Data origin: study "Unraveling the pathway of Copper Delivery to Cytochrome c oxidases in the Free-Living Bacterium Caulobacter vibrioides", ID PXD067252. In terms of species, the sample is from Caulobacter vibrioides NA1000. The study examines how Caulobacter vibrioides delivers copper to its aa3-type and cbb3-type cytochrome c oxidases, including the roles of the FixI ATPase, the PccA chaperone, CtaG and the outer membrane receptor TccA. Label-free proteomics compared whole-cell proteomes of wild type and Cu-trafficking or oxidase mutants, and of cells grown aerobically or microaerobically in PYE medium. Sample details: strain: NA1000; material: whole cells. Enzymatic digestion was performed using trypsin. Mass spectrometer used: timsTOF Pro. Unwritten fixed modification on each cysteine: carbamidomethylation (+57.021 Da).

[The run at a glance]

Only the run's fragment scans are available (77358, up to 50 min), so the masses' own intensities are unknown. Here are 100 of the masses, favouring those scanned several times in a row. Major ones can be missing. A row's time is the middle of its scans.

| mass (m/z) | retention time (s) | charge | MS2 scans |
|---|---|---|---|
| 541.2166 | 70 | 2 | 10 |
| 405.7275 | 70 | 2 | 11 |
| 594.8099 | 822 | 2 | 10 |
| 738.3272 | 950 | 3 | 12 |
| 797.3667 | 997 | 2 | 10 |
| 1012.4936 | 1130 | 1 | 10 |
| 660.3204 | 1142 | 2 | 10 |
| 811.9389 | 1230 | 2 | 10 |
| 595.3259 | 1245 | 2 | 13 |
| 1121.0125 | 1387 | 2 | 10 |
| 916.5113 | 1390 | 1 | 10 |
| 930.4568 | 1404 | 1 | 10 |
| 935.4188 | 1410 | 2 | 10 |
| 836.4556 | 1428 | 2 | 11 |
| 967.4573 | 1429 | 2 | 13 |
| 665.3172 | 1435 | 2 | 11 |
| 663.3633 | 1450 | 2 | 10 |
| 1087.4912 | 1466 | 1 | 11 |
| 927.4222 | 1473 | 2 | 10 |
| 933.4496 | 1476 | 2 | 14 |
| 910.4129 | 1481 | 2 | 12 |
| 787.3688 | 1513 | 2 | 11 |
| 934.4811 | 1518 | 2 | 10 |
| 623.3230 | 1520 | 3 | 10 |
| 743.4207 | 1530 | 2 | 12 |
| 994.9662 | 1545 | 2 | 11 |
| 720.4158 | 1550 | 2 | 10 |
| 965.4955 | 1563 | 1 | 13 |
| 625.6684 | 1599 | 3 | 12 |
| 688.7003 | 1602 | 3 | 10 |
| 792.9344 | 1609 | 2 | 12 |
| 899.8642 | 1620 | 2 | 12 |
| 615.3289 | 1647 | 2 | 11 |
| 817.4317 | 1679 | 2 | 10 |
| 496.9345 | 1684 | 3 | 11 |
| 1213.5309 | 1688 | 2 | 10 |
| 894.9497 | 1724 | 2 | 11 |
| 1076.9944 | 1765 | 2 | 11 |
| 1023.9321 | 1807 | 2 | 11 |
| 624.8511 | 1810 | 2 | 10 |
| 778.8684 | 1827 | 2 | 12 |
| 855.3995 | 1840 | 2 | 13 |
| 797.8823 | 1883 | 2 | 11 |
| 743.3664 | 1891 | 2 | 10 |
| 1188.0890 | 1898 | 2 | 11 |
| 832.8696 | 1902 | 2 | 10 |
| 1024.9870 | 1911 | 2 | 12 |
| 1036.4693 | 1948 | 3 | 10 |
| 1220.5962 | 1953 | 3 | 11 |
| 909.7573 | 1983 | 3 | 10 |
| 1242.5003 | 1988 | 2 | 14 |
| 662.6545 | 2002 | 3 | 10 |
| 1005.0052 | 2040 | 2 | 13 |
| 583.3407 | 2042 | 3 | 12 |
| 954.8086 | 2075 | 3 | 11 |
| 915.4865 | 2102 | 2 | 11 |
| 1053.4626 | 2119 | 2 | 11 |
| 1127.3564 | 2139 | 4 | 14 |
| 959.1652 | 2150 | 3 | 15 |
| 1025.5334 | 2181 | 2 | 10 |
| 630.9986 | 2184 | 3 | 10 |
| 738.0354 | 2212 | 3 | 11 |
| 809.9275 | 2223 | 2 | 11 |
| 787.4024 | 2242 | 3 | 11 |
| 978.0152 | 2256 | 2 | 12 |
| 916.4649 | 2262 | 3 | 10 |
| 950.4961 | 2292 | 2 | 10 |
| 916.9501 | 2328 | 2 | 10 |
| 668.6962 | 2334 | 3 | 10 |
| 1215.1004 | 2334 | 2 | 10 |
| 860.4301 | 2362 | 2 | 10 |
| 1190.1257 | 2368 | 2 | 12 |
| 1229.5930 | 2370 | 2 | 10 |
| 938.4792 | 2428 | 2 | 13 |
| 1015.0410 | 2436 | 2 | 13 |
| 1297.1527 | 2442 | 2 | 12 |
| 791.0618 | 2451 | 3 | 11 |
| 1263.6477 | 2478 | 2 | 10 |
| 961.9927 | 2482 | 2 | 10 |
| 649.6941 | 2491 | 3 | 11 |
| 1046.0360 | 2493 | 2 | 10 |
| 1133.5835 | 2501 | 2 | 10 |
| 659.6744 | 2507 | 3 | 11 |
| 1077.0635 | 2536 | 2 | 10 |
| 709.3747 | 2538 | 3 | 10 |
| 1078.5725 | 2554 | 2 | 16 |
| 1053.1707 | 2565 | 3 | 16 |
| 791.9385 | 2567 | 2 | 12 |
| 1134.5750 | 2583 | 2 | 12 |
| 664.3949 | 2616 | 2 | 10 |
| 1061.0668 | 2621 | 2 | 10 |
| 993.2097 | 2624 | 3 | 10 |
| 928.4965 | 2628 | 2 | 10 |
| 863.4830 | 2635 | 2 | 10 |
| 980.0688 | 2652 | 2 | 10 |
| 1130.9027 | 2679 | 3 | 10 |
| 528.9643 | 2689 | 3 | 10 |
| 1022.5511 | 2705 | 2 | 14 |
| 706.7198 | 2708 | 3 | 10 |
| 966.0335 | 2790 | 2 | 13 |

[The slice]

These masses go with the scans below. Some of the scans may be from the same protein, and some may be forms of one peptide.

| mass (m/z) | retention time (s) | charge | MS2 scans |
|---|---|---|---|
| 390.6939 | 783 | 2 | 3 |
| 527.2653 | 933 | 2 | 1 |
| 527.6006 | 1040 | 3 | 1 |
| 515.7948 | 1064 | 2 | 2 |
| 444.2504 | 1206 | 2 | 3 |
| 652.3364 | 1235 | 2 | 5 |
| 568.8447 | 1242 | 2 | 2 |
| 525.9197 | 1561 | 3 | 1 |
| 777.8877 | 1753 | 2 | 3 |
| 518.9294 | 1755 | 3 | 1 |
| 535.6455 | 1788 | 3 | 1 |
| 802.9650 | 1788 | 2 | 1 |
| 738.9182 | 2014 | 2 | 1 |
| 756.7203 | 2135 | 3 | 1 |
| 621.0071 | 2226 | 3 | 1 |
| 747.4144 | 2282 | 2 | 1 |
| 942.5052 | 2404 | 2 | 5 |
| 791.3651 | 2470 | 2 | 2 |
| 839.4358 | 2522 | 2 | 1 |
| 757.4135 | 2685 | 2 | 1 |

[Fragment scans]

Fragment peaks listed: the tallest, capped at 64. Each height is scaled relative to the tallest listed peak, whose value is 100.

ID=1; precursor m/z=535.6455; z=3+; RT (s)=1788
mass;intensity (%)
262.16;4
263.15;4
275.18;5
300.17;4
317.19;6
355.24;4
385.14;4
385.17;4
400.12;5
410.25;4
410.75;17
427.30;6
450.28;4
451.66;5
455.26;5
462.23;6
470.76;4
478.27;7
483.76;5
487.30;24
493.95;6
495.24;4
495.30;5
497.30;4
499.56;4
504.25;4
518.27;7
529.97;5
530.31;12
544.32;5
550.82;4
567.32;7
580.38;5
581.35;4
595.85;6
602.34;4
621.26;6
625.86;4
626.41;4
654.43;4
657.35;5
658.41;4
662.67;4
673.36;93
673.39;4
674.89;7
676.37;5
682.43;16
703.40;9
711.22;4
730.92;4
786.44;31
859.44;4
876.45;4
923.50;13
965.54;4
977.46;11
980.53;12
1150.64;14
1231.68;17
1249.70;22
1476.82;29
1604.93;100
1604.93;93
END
Annotated peaks: y3 317.19, y5 487.30, y7 673.36, y9 923.50, y10 980.53, y12 1150.64, y13 1249.70, y14²⁺ 674.89, y15²⁺ 703.40, y16 1476.82, b8 682.43, b9²⁺ 410.25, b11²⁺ 495.30, y13-H2O 1231.68, b12-H2O²⁺ 550.82, a8 654.43, parent-NH3³⁺ 529.97, parent 1604.93
Sequence: KAGVVGLGHIGEAVAAR
How sure: confident, 99%
Close rivals: none close

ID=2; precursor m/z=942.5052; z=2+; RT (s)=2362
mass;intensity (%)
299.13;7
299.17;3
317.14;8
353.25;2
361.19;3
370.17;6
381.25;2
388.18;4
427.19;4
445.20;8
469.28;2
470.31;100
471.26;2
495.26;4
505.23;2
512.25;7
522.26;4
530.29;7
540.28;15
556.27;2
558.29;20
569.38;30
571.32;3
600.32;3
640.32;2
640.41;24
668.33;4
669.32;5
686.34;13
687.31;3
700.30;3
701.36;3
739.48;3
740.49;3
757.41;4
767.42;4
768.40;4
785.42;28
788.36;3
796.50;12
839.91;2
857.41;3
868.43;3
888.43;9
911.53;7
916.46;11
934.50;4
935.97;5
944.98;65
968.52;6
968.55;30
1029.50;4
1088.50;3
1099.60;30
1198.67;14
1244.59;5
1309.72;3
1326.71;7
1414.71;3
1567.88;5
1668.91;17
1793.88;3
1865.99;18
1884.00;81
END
Annotated peaks: y4 470.31, y5 569.38, y6 640.41, y7 739.48, y8 796.50, y9 911.53, y10 968.55, y11 1099.60, y12 1198.67, y13 1326.71, y16 1567.88, y17 1668.91, b3 317.14, b4 388.18, b5 445.20, b6 558.29, b7 686.34, b8 785.42, b9 916.46, b11 1088.50, b13 1244.59, b15 1414.71, b3-H2O 299.13, b4-H2O 370.17, b5-H2O 427.19, b6-H2O 540.28, b7-H2O 668.33, b7-NH3 669.32, a6 530.29, parent 1884.00, internal GLQ 299.17
Sequence: SQTAGLQVMGDGVAVPVVR
How sure: confident, 99%
Close rivals: none close

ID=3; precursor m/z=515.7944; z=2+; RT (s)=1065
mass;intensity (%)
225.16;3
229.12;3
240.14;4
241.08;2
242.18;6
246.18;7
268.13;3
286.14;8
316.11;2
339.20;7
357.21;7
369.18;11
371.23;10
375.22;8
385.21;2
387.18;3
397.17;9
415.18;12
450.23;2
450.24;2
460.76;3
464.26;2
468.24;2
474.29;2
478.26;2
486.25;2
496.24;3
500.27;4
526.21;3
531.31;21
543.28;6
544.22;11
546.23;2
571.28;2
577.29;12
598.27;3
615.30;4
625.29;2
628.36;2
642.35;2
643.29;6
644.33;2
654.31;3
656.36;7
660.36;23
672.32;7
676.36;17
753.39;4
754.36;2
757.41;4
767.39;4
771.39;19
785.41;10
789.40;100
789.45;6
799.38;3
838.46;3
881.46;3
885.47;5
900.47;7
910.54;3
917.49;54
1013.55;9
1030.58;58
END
Annotated peaks: y2 246.18, y3 375.22, y4 474.29, y5 531.31, y6 660.36, y7 789.40, y8 917.49, b2 242.18, b3 371.23, b4 500.27, b6 656.36, b7 785.41, y3-H2O 357.21, y6-H2O 642.35, y7-H2O 771.39, y8-NH3 900.47, y8-H2O²⁺ 450.24, b2-NH3 225.16, b7-H2O 767.39, a6 628.36, a7 757.41, parent 1030.58, internal EGV-H2O 268.13, internal EGV 286.14, internal GVEV 385.21, internal EEGV 415.18
Sequence: LKEEGVEVK
How sure: confident, 99%
Close rivals: none close

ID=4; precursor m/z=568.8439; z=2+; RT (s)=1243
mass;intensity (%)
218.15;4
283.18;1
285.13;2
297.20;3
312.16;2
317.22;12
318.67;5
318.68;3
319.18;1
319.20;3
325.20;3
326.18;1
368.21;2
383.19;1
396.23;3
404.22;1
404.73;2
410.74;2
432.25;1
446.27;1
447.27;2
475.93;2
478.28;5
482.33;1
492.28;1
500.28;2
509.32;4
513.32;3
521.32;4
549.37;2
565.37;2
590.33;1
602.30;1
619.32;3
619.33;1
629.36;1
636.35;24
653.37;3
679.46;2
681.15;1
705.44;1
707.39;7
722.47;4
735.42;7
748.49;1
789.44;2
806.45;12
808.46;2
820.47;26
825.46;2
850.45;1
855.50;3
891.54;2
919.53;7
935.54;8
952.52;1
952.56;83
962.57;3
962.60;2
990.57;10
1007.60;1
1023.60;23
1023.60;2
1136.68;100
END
Annotated peaks: y2 218.15, y3 317.22, y4 432.25, y8 855.50, y9 952.56, y10 1023.60, b5 509.32, b7 705.44, b8 820.47, b8²⁺ 410.74, b9 919.53, b10 990.57, y9-NH3 935.54, b5-NH3 492.28, a9 891.54, parent 1136.68, internal PVD 312.16, internal PAR 325.20, internal PARPV 521.32, internal PARPVD 636.35
Sequence: LAPARPVDVAK
How sure: confident, 99%
Close rivals: none close

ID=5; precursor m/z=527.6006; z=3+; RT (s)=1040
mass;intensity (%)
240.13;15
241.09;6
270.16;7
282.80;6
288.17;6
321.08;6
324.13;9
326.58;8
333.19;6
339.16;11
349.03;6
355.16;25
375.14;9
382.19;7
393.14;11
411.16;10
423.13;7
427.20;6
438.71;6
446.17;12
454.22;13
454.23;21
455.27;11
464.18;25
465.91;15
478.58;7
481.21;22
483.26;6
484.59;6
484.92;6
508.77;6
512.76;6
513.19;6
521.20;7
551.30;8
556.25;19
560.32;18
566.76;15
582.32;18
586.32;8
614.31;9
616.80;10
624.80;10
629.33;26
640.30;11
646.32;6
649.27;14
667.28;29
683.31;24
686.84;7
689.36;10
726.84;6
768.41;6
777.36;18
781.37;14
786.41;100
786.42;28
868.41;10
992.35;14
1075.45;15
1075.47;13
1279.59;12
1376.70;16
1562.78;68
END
Annotated peaks: y2 333.19, y5 560.32, y6 689.36, y7 786.42, y12²⁺ 629.33, y14³⁺ 484.59, b3 324.13, b4 411.16, b7 667.28, b13²⁺ 624.80, y7-H2O 768.41, y13-H2O 1376.70, b4-H2O 393.14, b5-H2O 464.18, b6-H2O 521.20, b7-H2O 649.27, b8-H2O 777.36, b12-NH3²⁺ 566.76, internal PEGA 355.16, internal PEGAV 454.23, internal QKPE 483.26, y14³⁺+i 484.92
Sequence: EGHSAGQKPEGAVWK
How sure: confident, 99%
Close rivals: none close

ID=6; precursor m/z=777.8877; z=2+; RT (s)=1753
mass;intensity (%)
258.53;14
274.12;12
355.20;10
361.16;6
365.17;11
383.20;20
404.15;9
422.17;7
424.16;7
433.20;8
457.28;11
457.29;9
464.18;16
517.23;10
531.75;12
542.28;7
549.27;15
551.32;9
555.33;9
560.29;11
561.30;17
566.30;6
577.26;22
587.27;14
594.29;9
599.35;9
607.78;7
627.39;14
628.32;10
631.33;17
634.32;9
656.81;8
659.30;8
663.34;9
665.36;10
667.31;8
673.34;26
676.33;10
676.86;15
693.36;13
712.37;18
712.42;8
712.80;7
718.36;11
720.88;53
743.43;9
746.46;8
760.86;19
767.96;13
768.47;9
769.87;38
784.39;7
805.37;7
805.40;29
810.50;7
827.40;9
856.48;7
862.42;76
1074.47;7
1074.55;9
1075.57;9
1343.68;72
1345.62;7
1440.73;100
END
Annotated peaks: y4 560.29, y5 631.33, y6 718.36, y7 805.40, y8 862.42, y10 1074.55, y13 1343.68, y14 1440.73, b6 594.29, b7 693.36, y4-H2O 542.28, y13-H2O²⁺ 663.34, b5-NH3 464.18, b6-NH3 577.26, b7-NH3 676.33, a7 665.36, internal PGDL 383.20
Sequence: NPPGDLVGSSAFHTR
How sure: confident, 99%
Close rivals: none close

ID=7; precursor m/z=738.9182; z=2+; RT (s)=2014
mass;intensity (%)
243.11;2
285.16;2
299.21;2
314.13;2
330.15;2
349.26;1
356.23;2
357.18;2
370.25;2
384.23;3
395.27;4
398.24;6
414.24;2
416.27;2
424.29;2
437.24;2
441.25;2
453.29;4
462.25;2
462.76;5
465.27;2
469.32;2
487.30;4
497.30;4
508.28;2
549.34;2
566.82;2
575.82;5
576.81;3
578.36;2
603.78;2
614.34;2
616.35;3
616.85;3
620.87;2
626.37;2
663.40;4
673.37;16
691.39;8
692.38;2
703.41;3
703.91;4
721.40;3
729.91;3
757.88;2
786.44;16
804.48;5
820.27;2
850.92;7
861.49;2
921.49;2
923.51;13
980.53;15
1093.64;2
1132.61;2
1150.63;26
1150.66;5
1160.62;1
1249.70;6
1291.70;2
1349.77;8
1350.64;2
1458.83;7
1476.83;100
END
Relative to scan 1, the neutral mass is about 128.09 Da lighter. The peaks in common include that scan's y5, y7, y9, y10, y12, y13 and y15²⁺.
Annotated peaks: y4 416.27, y5 487.30, y6 616.35, y7 673.37, y8 786.44, y9 923.51, y9²⁺ 462.25, y10 980.53, y12 1150.63, y12²⁺ 575.82, y13 1249.70, y15²⁺ 703.41, b5 384.23, b6 497.30, b8 691.39, b9 804.48, b10 861.49, b13 1160.62, y12-H2O 1132.61, y12-H2O²⁺ 566.82, y13-NH3²⁺ 616.85, a5 356.23, parent-H2O²⁺ 729.91, parent 1476.83, y15²⁺+i 703.91
Sequence: AGVVGLGHIGEAVAAR
How sure: confident, 99%
Close rivals: none close

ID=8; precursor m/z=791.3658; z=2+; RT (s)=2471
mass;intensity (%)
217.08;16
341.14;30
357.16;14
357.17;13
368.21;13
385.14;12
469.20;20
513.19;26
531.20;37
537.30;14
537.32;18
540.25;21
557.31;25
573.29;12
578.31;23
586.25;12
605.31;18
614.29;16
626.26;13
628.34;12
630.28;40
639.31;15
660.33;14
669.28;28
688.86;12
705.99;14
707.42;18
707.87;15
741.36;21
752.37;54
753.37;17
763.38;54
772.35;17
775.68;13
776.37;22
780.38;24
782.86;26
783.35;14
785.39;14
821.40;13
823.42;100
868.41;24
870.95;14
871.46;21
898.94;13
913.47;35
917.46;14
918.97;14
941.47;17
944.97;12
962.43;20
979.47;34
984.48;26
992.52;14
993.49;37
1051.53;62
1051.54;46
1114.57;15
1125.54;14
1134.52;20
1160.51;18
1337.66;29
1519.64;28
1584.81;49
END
Annotated peaks: y5 605.31, y6 752.37, y7 823.42, y9 1051.53, y13 1337.66, b6 531.20, b7 630.28, y13-H2O²⁺ 660.33, b4-H2O 385.14, b6-H2O 513.19, a2 217.08, parent-NH3²⁺ 782.86
Sequence: DETGGAVEAFELMGR
How sure: probable, 90%
Close rivals: none close

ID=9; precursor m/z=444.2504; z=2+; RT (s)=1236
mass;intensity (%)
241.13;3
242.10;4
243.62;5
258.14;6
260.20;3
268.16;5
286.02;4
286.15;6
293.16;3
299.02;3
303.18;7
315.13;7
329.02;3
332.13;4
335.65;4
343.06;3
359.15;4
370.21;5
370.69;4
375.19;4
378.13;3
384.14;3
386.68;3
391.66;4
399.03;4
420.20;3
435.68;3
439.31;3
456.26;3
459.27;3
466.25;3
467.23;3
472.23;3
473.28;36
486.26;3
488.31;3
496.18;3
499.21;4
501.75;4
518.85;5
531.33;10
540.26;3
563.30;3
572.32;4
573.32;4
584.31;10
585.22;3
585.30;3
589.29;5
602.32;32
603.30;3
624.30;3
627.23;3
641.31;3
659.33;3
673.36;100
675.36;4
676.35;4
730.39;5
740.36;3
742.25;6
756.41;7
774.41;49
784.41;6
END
Annotated peaks: y2 303.18, y4 473.28, y5 602.32, y6 673.36, y7 774.41, y2-NH3 286.15, y4-NH3 456.26, y5-H2O 584.31, y5-NH3 585.30, y7-H2O 756.41, b3-H2O 268.16, internal TAEG 359.15
Sequence: LTAEGLQR
How sure: probable, 90%
Close rivals: LTAEGIQR (unlikely, 5%)
Mass alone cannot separate the I and L versions.

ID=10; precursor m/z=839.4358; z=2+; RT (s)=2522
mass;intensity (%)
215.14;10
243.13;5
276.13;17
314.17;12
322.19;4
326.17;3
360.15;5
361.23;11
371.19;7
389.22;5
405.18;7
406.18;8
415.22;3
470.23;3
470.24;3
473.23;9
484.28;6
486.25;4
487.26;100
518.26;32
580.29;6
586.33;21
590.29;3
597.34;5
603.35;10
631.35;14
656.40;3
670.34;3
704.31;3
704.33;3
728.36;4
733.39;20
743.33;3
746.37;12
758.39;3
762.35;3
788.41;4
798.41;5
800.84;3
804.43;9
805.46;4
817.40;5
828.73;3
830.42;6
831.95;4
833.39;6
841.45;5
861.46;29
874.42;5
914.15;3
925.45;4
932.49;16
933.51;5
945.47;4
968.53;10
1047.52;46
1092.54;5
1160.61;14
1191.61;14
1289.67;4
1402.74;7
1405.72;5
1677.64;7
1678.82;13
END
Annotated peaks: y4 487.26, y5 586.33, y6 733.39, y7 804.43, y8 861.46, y9 932.49, y10 1047.52, y11 1160.61, y12 1289.67, y13 1402.74, b3 276.13, b4 389.22, b5 518.26, b6 631.35, b7 746.37, b8 817.40, b9 874.42, b10 945.47, b11 1092.54, b12 1191.61, y4-NH3 470.23, b7-H2O 728.36, a4 361.23, a6 603.35, parent-H2O²⁺ 830.42, internal GALE 371.19
Sequence: FGALEIDAGAFVPQSR
How sure: confident, 99%
Close rivals: none close

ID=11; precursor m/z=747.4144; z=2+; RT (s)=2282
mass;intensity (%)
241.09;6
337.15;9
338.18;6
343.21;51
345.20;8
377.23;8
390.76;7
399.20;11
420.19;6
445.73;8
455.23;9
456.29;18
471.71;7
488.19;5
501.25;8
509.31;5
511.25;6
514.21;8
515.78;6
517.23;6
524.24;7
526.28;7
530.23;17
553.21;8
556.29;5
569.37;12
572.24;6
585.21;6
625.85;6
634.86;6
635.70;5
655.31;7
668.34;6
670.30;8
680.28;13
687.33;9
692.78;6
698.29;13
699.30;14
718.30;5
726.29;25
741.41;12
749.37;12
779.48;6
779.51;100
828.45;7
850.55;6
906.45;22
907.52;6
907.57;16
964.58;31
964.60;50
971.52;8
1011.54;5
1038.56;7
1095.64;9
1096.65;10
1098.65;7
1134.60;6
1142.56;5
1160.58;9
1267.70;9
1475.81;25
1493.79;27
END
Annotated peaks: y3 343.21, y4 456.29, y5 569.37, y7 779.51, y8 850.55, y9 907.57, y10 964.60, y11 1095.64, b4 399.20, b5 530.23, b11 1038.56, b8-NH3 698.29, b12-NH3 1134.60, y11+i 1096.65
Sequence: LNGNMGGAPILLPAR
How sure: confident, 99%
Close rivals: none close

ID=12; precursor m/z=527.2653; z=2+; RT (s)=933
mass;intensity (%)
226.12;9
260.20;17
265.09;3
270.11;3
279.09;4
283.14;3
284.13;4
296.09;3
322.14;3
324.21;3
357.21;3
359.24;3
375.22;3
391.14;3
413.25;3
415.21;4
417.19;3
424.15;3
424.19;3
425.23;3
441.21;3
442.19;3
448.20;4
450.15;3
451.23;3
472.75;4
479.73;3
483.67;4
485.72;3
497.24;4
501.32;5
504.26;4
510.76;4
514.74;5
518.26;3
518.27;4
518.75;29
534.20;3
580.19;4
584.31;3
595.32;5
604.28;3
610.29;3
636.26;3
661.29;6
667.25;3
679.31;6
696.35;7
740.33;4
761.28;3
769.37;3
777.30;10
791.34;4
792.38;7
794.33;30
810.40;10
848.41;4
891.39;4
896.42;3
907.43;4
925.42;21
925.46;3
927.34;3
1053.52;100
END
Annotated peaks: y2 260.20, y3 375.22, y5 595.32, y6 696.35, y7 810.40, y8 925.42, b6 679.31, b7 794.33, b8 907.43, y3-H2O 357.21, y7-H2O 792.38, b2-H2O 226.12, b4-H2O 441.21, b4-NH3 442.19, b6-H2O 661.29, b7-NH3 777.30, parent-H2O²⁺ 518.26, parent-NH3²⁺ 518.75, parent 1053.52, internal TGY 322.14
Sequence: KDNTGYDLK
How sure: confident, 99%
Close rivals: none close

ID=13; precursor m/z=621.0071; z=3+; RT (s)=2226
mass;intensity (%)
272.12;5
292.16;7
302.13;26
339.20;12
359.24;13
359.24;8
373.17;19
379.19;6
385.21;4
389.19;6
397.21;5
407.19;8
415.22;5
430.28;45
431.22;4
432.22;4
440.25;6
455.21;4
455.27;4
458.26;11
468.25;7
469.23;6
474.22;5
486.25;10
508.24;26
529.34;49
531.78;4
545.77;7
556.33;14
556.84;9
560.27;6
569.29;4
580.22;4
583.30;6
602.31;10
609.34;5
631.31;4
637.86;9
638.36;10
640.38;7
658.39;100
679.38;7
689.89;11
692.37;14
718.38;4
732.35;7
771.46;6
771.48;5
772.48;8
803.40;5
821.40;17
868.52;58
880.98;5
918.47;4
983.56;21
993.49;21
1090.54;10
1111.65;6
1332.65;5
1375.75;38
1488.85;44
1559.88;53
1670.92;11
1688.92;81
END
Annotated peaks: y3 359.24, y4 430.28, y5 529.34, y6 658.39, y7 771.48, y8 868.52, y9 983.56, y10 1111.65, y10²⁺ 556.33, y11²⁺ 637.86, y12 1375.75, y13 1488.85, y14 1559.88, y15 1688.92, b3 302.13, b4 373.17, b5 486.25, b9 993.49, b10 1090.54, b10²⁺ 545.77, b11²⁺ 602.31, b12 1332.65, y6-H2O 640.38, y12-H2O²⁺ 679.38, y15-H2O 1670.92, b5-H2O 468.25, b6-H2O 569.29, b7-H2O 732.35, b8-NH3²⁺ 431.22, internal AEA 272.12, internal YK 292.16, internal AEAL 385.21, internal YKD 407.19, internal EALT 415.22, internal TYKD 508.24, y11²⁺+i 638.36
Sequence: TAEALTYKDPIEVAALR
How sure: confident, 99%
Close rivals: none close

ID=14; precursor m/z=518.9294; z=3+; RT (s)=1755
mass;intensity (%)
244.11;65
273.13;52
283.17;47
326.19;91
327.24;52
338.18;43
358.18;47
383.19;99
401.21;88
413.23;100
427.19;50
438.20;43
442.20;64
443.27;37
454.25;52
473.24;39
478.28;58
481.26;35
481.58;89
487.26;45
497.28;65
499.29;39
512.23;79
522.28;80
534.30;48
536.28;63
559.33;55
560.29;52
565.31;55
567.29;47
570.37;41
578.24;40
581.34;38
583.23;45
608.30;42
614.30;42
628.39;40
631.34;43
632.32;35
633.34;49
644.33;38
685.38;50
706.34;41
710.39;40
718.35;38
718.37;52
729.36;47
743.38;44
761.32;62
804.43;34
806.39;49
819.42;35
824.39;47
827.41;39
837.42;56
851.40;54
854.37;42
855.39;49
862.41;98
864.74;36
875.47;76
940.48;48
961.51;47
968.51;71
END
Same neutral mass as scan 6, in a different charge state and at about the same time. Recurring here: scan 6's y4, y5, y6 and y8.
Annotated peaks: y3 413.23, y4 560.29, y5 631.34, y6 718.37, y8 862.41, b9 837.42, y5-NH3 614.30, b9-H2O 819.42
Sequence: NPPGDLVGSSAFHTR
How sure: probable, 90%
Close rivals: none close

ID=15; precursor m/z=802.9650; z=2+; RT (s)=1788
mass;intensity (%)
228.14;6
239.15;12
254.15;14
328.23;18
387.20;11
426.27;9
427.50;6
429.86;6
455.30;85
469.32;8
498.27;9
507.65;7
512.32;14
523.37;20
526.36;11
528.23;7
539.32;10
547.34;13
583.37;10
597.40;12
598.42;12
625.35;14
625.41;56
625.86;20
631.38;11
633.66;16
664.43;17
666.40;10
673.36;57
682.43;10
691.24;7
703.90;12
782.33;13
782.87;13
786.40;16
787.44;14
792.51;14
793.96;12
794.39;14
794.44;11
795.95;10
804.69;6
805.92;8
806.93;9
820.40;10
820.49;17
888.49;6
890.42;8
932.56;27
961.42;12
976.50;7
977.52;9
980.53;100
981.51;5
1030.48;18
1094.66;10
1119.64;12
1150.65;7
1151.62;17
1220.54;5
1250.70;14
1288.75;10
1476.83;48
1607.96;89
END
Same neutral mass as scan 1, in a different charge state and at about the same time. Recurring here: scan 1's b8, y7, y10, y12 and y16.
Annotated peaks: y7 673.36, y10 980.53, y12 1150.65, y13²⁺ 625.35, y16 1476.83, b5 455.30, b6 512.32, b7 625.41, b8 682.43, b10 932.56, b14 1288.75, b3-H2O 239.15, parent-H2O²⁺ 793.96, parent-NH3²⁺ 794.44, internal AGV 228.14, y13²⁺+i 625.86
Sequence: KAGVVGLGHIGEAVAAR
How sure: confident, 99%
Close rivals: none close

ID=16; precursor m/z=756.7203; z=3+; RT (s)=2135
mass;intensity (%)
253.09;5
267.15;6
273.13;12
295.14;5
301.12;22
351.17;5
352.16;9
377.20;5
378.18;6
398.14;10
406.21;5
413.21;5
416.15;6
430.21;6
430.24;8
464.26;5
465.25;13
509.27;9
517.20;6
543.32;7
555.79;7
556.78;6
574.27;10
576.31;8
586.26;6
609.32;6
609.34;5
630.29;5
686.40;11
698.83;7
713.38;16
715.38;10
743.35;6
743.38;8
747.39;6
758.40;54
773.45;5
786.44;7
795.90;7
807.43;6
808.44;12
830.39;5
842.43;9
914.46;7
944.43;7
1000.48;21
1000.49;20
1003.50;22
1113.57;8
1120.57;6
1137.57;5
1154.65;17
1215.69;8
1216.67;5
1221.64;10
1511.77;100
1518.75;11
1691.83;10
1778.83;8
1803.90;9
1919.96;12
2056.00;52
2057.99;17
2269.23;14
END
Annotated peaks: y4 406.21, y6 576.31, y7 713.38, y8 842.43, y10 1000.49, y11 1113.57, y16 1518.75, y19 1803.90, y21 2056.00, b4 465.25, b8 807.43, b20 1919.96, b12-H2O 1137.57, internal VHD 352.16
Sequence: IVHDITAGFGGSISAEHGLGAMK
How sure: confident, 99%
Close rivals: none close

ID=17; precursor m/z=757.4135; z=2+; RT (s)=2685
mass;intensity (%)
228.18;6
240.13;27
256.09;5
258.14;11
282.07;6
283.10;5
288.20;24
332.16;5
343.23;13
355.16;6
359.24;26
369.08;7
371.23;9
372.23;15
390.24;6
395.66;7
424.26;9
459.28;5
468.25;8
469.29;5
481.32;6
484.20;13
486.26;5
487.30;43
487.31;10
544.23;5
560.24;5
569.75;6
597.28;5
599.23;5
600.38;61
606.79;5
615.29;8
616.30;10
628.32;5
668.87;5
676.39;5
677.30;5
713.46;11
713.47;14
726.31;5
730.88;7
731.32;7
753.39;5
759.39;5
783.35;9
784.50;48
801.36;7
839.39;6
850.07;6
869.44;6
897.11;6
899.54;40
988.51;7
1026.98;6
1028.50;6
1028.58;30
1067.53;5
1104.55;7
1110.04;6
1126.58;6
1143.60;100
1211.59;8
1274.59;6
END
Annotated peaks: y2 288.20, y3 359.24, y4 487.30, y5 600.38, y6 713.46, y7 784.50, y8 899.54, y9 1028.58, y10 1143.60, b3 258.14, b4 371.23, b5 486.26, b6 615.29, b8 801.36, y10-NH3 1126.58, y12-H2O²⁺ 676.39, b3-H2O 240.13, b5-H2O 468.25, b6-H2O 597.28, b8-H2O 783.35, a4 343.23
Sequence: GSLIDEDALIQALR
How sure: confident, 99%
Close rivals: none close

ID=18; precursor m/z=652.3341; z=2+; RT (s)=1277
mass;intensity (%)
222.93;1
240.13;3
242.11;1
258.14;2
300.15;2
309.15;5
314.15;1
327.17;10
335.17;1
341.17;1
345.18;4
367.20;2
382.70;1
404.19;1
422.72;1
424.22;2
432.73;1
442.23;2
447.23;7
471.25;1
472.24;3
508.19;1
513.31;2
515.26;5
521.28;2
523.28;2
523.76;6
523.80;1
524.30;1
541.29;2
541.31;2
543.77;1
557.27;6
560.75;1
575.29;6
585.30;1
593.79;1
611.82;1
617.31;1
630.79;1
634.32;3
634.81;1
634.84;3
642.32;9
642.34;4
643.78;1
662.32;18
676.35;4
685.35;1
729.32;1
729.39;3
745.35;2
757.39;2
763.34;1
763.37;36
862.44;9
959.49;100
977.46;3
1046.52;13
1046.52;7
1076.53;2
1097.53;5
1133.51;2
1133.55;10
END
Annotated peaks: y4 447.23, y5 575.29, y6 662.32, y7 763.37, y8 862.44, y9 959.49, y10 1046.52, y10²⁺ 523.76, y11 1133.55, b3 258.14, b4 345.18, b5 442.23, b6 541.29, b7 642.34, b8 729.39, y7-H2O 745.35, y8-H2O²⁺ 422.72, y10-NH3²⁺ 515.26, b3-H2O 240.13, b4-H2O 327.17, b5-H2O 424.22, b6-H2O 523.28, a6 513.31
Sequence: GLSSPVTSQTGNR
How sure: confident, 99%
Close rivals: none close

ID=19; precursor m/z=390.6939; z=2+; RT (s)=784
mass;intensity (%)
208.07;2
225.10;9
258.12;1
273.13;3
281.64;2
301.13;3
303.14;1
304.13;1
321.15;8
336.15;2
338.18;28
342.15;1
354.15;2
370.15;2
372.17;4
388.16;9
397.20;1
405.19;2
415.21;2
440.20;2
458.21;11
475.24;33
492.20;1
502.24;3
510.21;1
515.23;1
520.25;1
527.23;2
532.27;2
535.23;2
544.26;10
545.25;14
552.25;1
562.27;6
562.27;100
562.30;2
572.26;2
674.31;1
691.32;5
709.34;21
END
Annotated peaks: no ion series assigned
Sequence: unidentified

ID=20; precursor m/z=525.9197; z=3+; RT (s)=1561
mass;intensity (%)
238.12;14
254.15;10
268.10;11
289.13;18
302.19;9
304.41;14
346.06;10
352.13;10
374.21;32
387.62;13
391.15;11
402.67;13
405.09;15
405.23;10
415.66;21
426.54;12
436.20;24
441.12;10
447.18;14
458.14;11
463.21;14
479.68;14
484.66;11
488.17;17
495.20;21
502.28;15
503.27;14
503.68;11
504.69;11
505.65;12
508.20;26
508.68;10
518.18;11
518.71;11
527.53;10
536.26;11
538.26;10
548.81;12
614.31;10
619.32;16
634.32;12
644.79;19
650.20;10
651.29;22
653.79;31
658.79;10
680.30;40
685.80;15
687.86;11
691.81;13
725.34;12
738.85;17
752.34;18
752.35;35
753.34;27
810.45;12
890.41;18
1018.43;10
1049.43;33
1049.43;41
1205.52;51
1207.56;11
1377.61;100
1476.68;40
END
Annotated peaks: y3 405.23, y4 536.26, y5 651.29, y6 752.34, y8 1049.43, y10 1205.52, y11²⁺ 653.79, y12 1377.61, y13 1476.68, y7-H2O²⁺ 436.20, y11-H2O²⁺ 644.79, y12-H2O²⁺ 680.30
Sequence: VVATGVCHTDMVMR
How sure: confident, 99%
Close rivals: none close

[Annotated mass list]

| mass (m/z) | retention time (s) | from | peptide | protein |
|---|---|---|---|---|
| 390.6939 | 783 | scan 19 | unassigned | - |
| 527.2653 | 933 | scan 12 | KDNTGYDLK | FAD/FMN-containing dehydrogenase (A0A0H3CD86) |
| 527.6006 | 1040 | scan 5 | EGHSAGQKPEGAVWK | FAD/FMN-containing dehydrogenase (A0A0H3CD86) |
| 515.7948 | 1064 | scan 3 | LKEEGVEVK | NAD(P) transhydrogenase subunit beta (A0A0H3CEU9) |
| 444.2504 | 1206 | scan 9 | LTAEGLQR | fixK |
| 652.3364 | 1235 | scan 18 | GLSSPVTSQTGNR | NAD(P) transhydrogenase subunit beta (A0A0H3CEU9) |
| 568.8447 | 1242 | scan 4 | LAPARPVDVAK | Carboxypeptidase S (A0A0H3C6J6) |
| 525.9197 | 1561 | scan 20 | VVATGVCHTDMVMR | Aryl-alcohol dehydrogenase (A0A0H3C967) |
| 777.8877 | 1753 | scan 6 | NPPGDLVGSSAFHTR | DNA (cytosine-5-)-methyltransferase (A0A0H3CFS9) |
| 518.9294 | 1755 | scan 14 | NPPGDLVGSSAFHTR | DNA (cytosine-5-)-methyltransferase (A0A0H3CFS9) |
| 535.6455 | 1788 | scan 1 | KAGVVGLGHIGEAVAAR | Gluconate 2-dehydrogenase (A0A0H3C9W1) |
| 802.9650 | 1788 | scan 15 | KAGVVGLGHIGEAVAAR | Gluconate 2-dehydrogenase (A0A0H3C9W1) |
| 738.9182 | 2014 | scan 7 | AGVVGLGHIGEAVAAR | Gluconate 2-dehydrogenase (A0A0H3C9W1) |
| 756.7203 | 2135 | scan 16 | IVHDITAGFGGSISAEHGLGAMK | FAD/FMN-containing dehydrogenase (A0A0H3CD86) |
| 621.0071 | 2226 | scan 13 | TAEALTYKDPIEVAALR | FAD/FMN-containing dehydrogenase (A0A0H3CD86) |
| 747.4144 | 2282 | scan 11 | LNGNMGGAPILLPAR | NAD(P) transhydrogenase subunit beta (A0A0H3CEU9) |
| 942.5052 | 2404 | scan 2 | SQTAGLQVMGDGVAVPVVR | DNA (cytosine-5-)-methyltransferase (A0A0H3CFS9) |
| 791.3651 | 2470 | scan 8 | DETGGAVEAFELMGR | FAD/FMN-containing dehydrogenase (A0A0H3CD86) |
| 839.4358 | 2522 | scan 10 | FGALEIDAGAFVPQSR | DNA (cytosine-5-)-methyltransferase (A0A0H3CFS9) |
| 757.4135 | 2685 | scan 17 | GSLIDEDALIQALR | Gluconate 2-dehydrogenase (A0A0H3C9W1) |

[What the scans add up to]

- Scans 1, 7, 15 and 17: 3 peptides of Gluconate 2-dehydrogenase (CCNA_02230, A0A0H3C9W1). These scans cover residues 152-168 and 238-251 of its 319 residues.
- Scans 2, 6, 10 and 14: 3 peptides of DNA (cytosine-5-)-methyltransferase (CCNA_03741, A0A0H3CFS9). These scans cover residues 150-165, 175-189 and 335-353 of its 374 residues.
- Scans 3, 11 and 18: 3 peptides of NAD(P) transhydrogenase subunit beta (CCNA_03412, A0A0H3CEU9). These scans cover residues 23-35, 156-170 and 343-351 of its 472 residues.
- Scans 5, 8, 12, 13 and 16: 5 peptides of FAD/FMN-containing dehydrogenase (CCNA_03500, A0A0H3CD86). These scans cover residues 187-195, 244-258, 332-346 and 412-451 of its 469 residues.